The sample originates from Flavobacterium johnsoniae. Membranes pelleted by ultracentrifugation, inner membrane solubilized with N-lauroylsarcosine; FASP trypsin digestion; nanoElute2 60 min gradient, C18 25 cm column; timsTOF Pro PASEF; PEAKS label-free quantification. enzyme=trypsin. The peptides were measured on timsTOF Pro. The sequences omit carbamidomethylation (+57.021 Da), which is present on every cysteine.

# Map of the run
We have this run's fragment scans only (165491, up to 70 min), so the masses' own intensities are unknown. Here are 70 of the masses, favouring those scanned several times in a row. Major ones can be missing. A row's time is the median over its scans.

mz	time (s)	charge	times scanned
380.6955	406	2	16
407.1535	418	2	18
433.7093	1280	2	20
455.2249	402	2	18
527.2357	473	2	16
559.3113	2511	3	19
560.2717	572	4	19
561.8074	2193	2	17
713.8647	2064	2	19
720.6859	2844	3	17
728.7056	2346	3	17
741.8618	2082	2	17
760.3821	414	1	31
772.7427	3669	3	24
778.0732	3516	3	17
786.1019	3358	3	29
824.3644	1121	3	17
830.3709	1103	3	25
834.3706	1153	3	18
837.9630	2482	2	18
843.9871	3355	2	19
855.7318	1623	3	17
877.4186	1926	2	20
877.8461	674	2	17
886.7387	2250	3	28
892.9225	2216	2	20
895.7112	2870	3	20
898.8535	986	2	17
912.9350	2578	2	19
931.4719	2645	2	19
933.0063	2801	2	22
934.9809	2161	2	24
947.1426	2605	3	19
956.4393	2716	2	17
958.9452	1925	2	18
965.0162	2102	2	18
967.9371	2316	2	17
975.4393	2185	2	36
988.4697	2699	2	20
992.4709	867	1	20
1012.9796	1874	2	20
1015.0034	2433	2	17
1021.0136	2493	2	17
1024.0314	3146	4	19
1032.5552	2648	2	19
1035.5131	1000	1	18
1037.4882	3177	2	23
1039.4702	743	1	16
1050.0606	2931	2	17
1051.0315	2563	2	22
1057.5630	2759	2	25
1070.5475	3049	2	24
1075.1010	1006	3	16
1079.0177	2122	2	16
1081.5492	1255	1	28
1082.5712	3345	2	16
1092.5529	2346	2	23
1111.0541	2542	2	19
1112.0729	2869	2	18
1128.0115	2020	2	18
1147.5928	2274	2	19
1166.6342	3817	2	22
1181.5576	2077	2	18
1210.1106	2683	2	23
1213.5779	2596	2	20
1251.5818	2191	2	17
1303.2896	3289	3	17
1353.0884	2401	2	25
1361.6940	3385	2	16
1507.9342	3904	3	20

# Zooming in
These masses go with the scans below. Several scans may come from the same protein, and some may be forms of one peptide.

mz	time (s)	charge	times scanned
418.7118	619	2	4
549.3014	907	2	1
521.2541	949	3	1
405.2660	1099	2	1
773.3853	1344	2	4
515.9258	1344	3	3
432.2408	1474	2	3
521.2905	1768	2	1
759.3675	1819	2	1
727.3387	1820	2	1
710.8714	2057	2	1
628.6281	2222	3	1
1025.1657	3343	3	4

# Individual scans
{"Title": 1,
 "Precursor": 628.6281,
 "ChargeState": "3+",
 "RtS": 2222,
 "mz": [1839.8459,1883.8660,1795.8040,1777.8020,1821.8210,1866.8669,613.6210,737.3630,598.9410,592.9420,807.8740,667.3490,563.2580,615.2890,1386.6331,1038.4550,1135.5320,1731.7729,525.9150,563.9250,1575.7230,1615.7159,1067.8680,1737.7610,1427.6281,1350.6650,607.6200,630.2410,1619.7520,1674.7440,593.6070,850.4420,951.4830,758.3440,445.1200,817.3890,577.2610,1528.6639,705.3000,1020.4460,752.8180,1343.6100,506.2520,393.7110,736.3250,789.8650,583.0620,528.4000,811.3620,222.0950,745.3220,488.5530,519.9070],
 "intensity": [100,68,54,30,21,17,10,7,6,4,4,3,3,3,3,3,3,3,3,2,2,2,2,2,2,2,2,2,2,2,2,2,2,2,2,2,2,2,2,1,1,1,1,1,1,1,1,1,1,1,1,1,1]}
Peak assignments: nothing assigned
Suggested sequence: none found

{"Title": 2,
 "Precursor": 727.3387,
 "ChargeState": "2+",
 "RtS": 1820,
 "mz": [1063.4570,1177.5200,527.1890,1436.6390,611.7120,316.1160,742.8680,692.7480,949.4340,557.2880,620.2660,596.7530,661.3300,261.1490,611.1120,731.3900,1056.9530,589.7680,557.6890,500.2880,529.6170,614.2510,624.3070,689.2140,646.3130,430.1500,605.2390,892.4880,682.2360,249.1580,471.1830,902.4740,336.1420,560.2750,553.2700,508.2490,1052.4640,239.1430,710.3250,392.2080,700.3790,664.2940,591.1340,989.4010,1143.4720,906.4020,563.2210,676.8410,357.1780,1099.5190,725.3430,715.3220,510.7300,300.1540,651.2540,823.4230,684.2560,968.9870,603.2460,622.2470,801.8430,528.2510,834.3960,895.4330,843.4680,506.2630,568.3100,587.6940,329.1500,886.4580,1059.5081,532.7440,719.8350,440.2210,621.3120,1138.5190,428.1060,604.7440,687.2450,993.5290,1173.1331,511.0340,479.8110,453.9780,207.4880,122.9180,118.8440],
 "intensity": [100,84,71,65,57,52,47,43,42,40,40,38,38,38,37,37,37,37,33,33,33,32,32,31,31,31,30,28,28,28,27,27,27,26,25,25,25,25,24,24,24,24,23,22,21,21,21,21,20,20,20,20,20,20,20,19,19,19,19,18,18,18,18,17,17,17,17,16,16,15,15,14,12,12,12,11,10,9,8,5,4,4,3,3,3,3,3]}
Peak assignments: a2+ 249.16 | b5-NH3+ 603.25 | b5+ 620.27 | y7+ 834.40 | y8+ 949.43 | y9+ 1063.46 | y10+ 1177.52
Suggested sequence: YLNNDDVESAWK
Est. probability: 0.90
Could also be: none

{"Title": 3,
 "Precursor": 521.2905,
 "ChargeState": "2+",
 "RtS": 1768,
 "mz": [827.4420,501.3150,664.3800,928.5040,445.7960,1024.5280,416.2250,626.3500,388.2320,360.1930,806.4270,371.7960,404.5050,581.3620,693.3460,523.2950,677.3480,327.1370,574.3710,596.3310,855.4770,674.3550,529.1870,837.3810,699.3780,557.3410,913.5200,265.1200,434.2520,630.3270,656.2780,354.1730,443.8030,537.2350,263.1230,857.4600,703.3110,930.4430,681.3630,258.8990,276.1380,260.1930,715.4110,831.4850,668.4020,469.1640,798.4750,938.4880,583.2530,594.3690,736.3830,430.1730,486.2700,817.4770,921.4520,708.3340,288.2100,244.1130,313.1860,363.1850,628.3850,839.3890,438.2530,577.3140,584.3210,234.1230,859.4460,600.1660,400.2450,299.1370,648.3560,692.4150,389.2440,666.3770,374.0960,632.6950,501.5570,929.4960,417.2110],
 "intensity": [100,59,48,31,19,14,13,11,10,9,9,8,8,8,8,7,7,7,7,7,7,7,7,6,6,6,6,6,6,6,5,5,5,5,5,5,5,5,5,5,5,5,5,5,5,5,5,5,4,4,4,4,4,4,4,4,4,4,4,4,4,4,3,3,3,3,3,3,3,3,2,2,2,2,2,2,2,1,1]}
Peak assignments: internal TY 265.12 | internal YY 327.14 | b3-H2O+ 360.19 | y3+ 388.23 | y4+ 501.32 | y5+ 664.38 | y6+ 827.44 | y7+ 928.50
Suggested sequence: ITYYIVNR
Est. probability: 0.99
Could also be: none

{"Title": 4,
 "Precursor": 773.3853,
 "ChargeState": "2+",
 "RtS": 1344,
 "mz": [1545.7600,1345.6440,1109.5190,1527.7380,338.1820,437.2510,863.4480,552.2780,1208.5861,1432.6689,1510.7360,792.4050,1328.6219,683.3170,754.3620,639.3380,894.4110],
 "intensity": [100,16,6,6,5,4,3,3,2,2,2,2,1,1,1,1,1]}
Peak assignments: b3+ 338.18 | b4+ 437.25 | b5+ 552.28 | b6+ 683.32 | b7+ 754.36 | y8+ 792.41 | y9+ 863.45 | b9-H2O+ 894.41 | y11+ 1109.52 | y12+ 1208.59 | b13+ 1328.62 | y13+ 1345.64 | y14+ 1432.67 | parent+ 1545.76
Suggested sequence: LSHVDMASASEVTAK
Est. probability: 0.99
Could also be: none

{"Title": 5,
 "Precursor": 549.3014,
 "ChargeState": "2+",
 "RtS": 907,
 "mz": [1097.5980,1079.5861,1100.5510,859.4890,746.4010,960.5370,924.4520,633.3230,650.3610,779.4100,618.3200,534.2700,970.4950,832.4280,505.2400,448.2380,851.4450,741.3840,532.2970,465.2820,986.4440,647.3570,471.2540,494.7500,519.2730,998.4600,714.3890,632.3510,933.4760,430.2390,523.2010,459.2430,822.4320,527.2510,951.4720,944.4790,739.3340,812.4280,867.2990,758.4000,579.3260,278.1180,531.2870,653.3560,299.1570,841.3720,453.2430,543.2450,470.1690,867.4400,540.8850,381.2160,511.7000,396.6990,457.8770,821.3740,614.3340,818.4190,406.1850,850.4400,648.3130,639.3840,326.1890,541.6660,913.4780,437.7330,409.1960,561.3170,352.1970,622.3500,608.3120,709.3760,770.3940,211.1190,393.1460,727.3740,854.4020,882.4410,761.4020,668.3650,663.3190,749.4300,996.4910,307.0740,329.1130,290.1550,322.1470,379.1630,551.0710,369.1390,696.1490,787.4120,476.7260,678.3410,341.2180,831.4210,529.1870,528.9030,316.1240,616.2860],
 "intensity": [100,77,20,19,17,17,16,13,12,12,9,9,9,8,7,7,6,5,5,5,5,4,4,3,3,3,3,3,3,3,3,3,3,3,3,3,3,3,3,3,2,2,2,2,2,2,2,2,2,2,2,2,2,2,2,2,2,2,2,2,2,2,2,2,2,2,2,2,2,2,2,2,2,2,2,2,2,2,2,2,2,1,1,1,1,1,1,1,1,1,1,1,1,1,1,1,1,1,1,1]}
Peak assignments: a2+ 211.12 | internal LIN 341.22 | b3+ 352.20 | y4+ 448.24 | b4+ 465.28 | y5+ 519.27 | b5-H2O+ 561.32 | b5+ 579.33 | y6-NH3+ 616.29 | b6-H2O+ 632.35 | y6+ 633.32 | b6+ 650.36 | y7+ 746.40 | b7-H2O+ 761.40 | b7+ 779.41 | b8-H2O+ 832.43 | b8+ 850.44 | y8+ 859.49 | b9-H2O+ 933.48 | b9+ 951.47 | y9+ 960.54 | parent+ 1097.60
Suggested sequence: HTLINAEATK
Est. probability: 0.99
Could also be: none

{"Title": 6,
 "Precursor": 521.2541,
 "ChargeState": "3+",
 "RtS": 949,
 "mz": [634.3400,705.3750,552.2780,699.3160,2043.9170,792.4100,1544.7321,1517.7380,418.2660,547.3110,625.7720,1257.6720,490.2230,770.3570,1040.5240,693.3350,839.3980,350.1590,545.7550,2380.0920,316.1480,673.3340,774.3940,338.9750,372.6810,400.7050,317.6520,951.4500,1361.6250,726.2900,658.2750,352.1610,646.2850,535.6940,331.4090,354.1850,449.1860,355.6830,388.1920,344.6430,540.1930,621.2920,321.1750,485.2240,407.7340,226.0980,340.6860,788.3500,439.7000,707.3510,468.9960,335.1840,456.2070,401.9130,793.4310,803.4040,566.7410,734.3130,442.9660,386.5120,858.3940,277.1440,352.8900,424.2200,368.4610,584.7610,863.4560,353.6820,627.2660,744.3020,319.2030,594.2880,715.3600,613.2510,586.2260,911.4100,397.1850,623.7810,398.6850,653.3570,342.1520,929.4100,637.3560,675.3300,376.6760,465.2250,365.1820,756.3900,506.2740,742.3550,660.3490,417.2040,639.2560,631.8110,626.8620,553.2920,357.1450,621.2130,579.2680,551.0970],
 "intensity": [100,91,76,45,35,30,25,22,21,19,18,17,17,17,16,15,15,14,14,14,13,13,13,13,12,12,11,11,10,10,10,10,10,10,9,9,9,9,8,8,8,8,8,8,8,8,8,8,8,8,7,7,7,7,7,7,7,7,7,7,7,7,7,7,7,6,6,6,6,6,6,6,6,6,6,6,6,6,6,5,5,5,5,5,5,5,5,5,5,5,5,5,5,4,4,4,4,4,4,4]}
Compared with scan 4, this peptide measures about 15.98 Da heavier. Recurring here: scan 4's b5+, y8+ and y9+. Moved by the same mass: scan 4's b6+ to 699.32, b7+ to 770.36, y13+ to 1361.63.
Peak assignments: internal SEV 316.15 | y3+ 319.20 | b6++ 350.16 | internal HVD 352.16 | b7-H2O++ 376.68 | y8-NH3++ 388.19 | y4+ 418.27 | y5+ 547.31 | b5+ 552.28 | y6+ 634.34 | b6+ 699.32 | y7+ 705.38 | a7+ 742.36 | b7+ 770.36 | y8-H2O+ 774.39 | y8+ 792.41 | y9+ 863.46 | b10-CH4SO+ 951.45 | y13+ 1361.63
Suggested sequence: LSHVDM[Oxidation]ASASEVTAK
Est. probability: 0.99
Could also be: none

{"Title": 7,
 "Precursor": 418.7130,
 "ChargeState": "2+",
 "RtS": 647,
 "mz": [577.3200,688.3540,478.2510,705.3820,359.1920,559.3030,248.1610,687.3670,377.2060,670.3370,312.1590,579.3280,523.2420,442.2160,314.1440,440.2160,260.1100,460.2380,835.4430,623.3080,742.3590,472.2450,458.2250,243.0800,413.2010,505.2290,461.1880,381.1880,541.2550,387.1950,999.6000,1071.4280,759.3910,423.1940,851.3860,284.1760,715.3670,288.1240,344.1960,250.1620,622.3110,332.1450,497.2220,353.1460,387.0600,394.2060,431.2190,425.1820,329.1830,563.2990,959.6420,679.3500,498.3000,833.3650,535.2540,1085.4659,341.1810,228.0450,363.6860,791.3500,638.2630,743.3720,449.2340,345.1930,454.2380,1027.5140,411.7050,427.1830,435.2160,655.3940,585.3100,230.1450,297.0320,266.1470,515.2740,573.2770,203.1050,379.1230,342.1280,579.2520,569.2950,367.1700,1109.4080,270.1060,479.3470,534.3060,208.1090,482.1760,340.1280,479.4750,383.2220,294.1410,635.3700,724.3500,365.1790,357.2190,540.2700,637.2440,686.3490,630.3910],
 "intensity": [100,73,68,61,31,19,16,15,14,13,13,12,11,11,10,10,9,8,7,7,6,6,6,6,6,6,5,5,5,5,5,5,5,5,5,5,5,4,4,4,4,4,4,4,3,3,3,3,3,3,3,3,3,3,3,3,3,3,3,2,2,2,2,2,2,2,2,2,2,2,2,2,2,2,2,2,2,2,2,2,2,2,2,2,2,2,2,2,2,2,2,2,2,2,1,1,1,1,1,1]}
Peak assignments: b2-NH3+ 243.08 | y2+ 248.16 | b2+ 260.11 | internal QVT 329.18 | internal TET 332.15 | y3-H2O+ 359.19 | y3+ 377.21 | b4-H2O+ 442.22 | internal QVTE 458.23 | y4-H2O+ 460.24 | y4+ 478.25 | y5-H2O+ 559.30 | y5+ 577.32 | y6-H2O+ 687.37 | y6-NH3+ 688.35 | y6+ 705.38
Suggested sequence: MQVTETK
Est. probability: 0.99
Could also be: none

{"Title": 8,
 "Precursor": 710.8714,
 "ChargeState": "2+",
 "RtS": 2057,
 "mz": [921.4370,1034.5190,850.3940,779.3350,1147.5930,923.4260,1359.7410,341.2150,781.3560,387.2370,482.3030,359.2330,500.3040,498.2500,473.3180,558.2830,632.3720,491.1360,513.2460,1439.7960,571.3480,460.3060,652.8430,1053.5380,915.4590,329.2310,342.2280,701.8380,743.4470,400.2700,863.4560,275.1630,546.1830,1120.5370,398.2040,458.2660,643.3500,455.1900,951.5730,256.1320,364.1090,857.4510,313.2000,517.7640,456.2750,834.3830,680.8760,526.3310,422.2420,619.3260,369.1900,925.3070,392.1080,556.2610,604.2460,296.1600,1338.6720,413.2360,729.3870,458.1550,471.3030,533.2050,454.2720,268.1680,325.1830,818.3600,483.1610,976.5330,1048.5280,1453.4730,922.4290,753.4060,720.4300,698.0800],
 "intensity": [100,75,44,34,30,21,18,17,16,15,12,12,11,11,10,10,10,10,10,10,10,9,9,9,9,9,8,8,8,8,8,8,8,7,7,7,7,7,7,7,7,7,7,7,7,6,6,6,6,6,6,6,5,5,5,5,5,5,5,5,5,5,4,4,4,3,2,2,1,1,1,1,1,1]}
Peak assignments: b3-H2O+ 256.13 | internal ACC 392.11 | b5-H2O+ 482.30 | b5+ 500.30 | y10++ 517.76 | b6+ 571.35 | y6+ 619.33 | y8+ 850.39 | y9+ 921.44 | y10+ 1034.52 | y11+ 1147.59
Suggested sequence: TATLIAACCALGAK
Est. probability: 0.90
Could also be: none

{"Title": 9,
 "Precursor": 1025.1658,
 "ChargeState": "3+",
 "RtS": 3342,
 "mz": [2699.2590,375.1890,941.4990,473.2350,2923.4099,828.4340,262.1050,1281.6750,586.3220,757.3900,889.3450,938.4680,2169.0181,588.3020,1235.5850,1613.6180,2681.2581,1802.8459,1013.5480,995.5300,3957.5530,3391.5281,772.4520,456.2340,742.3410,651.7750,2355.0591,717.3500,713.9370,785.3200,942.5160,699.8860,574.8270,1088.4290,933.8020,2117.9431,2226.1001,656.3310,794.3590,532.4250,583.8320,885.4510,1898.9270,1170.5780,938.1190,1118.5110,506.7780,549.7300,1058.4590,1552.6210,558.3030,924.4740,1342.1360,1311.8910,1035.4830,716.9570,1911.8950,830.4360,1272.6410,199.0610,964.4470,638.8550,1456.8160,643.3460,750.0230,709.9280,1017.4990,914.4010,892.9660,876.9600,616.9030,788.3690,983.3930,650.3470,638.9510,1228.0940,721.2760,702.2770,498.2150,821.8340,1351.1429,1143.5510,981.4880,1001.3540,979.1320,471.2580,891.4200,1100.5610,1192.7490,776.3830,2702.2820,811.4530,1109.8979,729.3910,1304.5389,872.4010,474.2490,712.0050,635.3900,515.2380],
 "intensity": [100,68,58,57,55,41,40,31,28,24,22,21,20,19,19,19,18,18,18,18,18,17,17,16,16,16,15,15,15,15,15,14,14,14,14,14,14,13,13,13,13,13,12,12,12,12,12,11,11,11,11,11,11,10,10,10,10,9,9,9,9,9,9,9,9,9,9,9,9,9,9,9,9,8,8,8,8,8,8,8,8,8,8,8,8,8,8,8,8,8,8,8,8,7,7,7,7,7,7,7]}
Peak assignments: y2+ 262.11 | y3+ 375.19 | b5+ 473.24 | y4+ 474.25 | b6+ 586.32 | y5+ 588.30 | b7+ 643.35 | y6+ 717.35 | a8+ 729.39 | b8+ 757.39 | y7+ 788.37 | b9+ 828.43 | y8-NH3+ 872.40 | b10-NH3+ 924.47 | b10+ 941.50 | b11-NH3+ 995.53 | y10+ 1118.51 | b14-H2O+ 1281.68 | y12+ 1304.54 | b19+ 1898.93 | b27-H2O+ 2681.26 | b27+ 2699.26 | b29-H2O+ 2923.41
Suggested sequence: SATNVLGNALATSVVGQWEGNDTAENVIEN
Est. probability: 0.99
Could also be: none

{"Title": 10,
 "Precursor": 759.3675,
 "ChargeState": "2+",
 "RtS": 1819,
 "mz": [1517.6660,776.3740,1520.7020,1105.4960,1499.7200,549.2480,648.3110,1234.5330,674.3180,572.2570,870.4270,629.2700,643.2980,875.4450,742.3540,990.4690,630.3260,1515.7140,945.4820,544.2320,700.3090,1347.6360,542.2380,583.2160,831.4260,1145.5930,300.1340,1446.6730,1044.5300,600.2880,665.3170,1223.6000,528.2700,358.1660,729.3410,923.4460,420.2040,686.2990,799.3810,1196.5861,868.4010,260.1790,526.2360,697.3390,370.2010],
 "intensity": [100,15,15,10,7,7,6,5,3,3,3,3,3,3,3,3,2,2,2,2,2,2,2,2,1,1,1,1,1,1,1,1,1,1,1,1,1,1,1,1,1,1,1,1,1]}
Peak assignments: y3+ 420.20 | b5+ 528.27 | y4+ 549.25 | b6+ 643.30 | y5+ 648.31 | y11-H2O++ 665.32 | y11++ 674.32 | b7+ 742.35 | y6+ 776.37 | b8+ 870.43 | y7+ 875.45 | y8+ 990.47 | y9+ 1105.50 | y10+ 1234.53 | y11+ 1347.64 | y12+ 1446.67
Suggested sequence: AVIEDDVQVENMR
Est. probability: 0.99
Could also be: none

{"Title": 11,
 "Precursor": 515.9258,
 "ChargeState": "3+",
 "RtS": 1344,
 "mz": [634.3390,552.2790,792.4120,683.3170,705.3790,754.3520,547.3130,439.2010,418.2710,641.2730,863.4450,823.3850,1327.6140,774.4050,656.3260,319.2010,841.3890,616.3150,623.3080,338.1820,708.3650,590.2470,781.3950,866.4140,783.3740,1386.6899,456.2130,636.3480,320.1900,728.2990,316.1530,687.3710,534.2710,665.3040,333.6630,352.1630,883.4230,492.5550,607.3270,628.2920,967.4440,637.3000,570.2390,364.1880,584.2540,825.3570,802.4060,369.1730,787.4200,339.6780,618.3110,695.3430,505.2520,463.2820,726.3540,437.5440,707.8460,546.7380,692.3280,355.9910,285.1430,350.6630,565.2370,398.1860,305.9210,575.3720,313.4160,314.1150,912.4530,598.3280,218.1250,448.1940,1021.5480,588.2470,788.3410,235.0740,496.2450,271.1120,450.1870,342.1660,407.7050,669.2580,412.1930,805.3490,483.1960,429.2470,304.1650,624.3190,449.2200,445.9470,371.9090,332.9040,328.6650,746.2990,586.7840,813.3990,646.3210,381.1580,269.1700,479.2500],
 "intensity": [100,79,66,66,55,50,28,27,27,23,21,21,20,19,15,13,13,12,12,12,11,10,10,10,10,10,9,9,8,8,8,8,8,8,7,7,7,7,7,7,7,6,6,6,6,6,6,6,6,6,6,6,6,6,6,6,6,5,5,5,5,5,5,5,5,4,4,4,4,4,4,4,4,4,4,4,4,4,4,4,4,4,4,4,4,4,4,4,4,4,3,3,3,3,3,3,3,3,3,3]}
The same neutral mass as scan 4, in a different charge state and at about the same time. The peaks in common include scan 4's b3+, b5+, b6+, b7+, y8+ and y9+.
Peak assignments: internal SEV 316.15 | y3+ 319.20 | b3+ 338.18 | b6++ 342.17 | internal HVD 352.16 | b8-H2O++ 412.19 | y4+ 418.27 | y13+++ 449.22 | b5-H2O+ 534.27 | y11-NH3++ 546.74 | y5+ 547.31 | b5+ 552.28 | y6+ 634.34 | b6-H2O+ 665.30 | b6+ 683.32 | y7-H2O+ 687.37 | y7+ 705.38 | y14-H2O++ 707.85 | b7+ 754.35 | y8-H2O+ 774.41 | y8+ 792.41 | a8+ 813.40 | b8-H2O+ 823.39 | b8+ 841.39 | y9+ 863.45 | y13-H2O+ 1327.61
Suggested sequence: LSHVDMASASEVTAK
Est. probability: 0.99
Could also be: none

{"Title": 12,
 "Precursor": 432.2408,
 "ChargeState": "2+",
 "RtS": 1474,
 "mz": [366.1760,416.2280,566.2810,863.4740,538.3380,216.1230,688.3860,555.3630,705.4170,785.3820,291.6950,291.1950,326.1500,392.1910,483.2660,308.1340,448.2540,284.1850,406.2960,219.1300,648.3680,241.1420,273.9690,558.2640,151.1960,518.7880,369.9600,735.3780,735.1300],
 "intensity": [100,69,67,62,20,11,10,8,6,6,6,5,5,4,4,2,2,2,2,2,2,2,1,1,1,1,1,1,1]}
Peak assignments: nothing assigned
Suggested sequence: no confident match

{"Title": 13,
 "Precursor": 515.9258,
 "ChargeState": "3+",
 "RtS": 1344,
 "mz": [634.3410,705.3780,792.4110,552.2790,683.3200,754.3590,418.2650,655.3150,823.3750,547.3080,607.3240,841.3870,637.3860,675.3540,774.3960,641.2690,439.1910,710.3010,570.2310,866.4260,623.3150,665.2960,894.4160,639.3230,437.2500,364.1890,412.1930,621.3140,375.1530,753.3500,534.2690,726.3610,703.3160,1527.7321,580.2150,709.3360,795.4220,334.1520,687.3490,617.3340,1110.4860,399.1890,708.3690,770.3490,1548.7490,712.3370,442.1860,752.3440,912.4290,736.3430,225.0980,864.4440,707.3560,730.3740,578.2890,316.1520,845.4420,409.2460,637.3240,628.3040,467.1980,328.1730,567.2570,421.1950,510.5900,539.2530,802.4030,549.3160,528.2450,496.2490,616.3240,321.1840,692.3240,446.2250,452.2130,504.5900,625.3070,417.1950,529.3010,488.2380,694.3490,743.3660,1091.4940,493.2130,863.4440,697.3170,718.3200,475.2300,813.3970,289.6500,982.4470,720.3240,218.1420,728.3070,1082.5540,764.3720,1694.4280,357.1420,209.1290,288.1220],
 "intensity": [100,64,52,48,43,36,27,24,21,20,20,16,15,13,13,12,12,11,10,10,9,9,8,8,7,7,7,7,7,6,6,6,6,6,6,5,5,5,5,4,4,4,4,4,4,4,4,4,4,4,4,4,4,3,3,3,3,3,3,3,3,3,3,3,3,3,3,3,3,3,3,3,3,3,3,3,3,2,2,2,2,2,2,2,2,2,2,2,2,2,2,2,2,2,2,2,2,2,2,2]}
Same precursor as scan 11 and at about the same time. Recurring here: that scan's b7+, b8+, y4+, y5+, y6+, y7+, y8+ and y9+.
Peak assignments: internal SH 225.10 | internal SEV 316.15 | internal SASE 375.15 | b8-H2O++ 412.19 | internal SEVT 417.20 | y4+ 418.27 | b8++ 421.20 | b4+ 437.25 | internal SHVD 439.19 | y5-H2O+ 529.30 | b5-H2O+ 534.27 | y5+ 547.31 | b5+ 552.28 | y6-H2O+ 616.32 | y6+ 634.34 | b6+ 683.32 | y7+ 705.38 | a7+ 726.36 | b7-H2O+ 736.34 | b7+ 754.36 | y8-H2O+ 774.40 | y8+ 792.41 | a8+ 813.40 | b8-H2O+ 823.38 | b8+ 841.39 | y9-H2O+ 845.44 | y9+ 863.44 | b9-H2O+ 894.42 | b9+ 912.43 | y11-H2O+ 1091.49 | b11-H2O+ 1110.49
Suggested sequence: LSHVDMASASEVTAK
Est. probability: 0.99
Could also be: none

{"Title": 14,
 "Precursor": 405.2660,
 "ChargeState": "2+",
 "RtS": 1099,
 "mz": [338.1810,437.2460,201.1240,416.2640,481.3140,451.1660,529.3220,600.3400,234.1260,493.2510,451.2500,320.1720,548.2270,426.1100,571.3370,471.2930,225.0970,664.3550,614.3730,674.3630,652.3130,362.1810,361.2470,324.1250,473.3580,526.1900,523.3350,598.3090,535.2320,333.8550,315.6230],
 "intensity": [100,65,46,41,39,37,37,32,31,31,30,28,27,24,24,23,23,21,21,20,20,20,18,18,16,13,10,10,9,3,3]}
Peak assignments: b2+ 201.12 | b3-H2O+ 320.17 | b3+ 338.18
Suggested sequence: ISHIVLK
Est. probability: 0.30
Could also be: none

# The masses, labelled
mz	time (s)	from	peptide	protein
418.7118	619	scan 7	MQVTETK	Na+/H+-dicarboxylate symporter (A0A1M5ID23)
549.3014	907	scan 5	HTLINAEATK	NADH-FMN oxidoreductase RutF, flavin reductase (DIM6/NTAB) family (A0A1M5GAY3)
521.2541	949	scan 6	LSHVDM[Oxidation]ASASEVTAK	Na+/H+-dicarboxylate symporter (A0A1M5ID23)
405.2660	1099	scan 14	ISHIVLK (only a guess)	Na+/H+-dicarboxylate symporter (A0A1M5ID23), if the peptide is right
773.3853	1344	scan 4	LSHVDMASASEVTAK	Na+/H+-dicarboxylate symporter (A0A1M5ID23)
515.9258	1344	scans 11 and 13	LSHVDMASASEVTAK	Na+/H+-dicarboxylate symporter (A0A1M5ID23)
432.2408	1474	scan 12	unknown	-
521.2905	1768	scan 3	ITYYIVNR	Polyprenyl synthetase (A5FJ08)
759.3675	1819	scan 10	AVIEDDVQVENMR	Polyprenyl synthetase (A5FJ08)
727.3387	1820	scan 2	YLNNDDVESAWK	NADH-FMN oxidoreductase RutF, flavin reductase (DIM6/NTAB) family (A0A1M5GAY3)
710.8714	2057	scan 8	TATLIAACCALGAK	Polyprenyl synthetase (A5FJ08)
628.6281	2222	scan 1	unknown	-
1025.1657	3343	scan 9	SATNVLGNALATSVVGQWEGNDTAENVIEN	Na+/H+-dicarboxylate symporter (A0A1M5ID23)

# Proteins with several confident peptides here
- Scans 2 and 5: 2 peptides of NADH-FMN oxidoreductase RutF, flavin reductase (DIM6/NTAB) family (SAMN05444388_101337, A0A1M5GAY3). These scans cover residues 72-81 and 274-285 of its 291 residues.
- Scans 3, 8 and 10: 3 peptides of Polyprenyl synthetase (Fjoh_1784, A5FJ08). These scans cover residues 36-43 and 174-200 of its 325 residues.
- Scans 4, 6, 7, 9, 11 and 13: 3 peptides of Na+/H+-dicarboxylate symporter (SAMN05444388_10245, A0A1M5ID23). These scans cover residues 1-7, 122-136 and 397-426 of its 426 residues. Scan 14 may belong here too.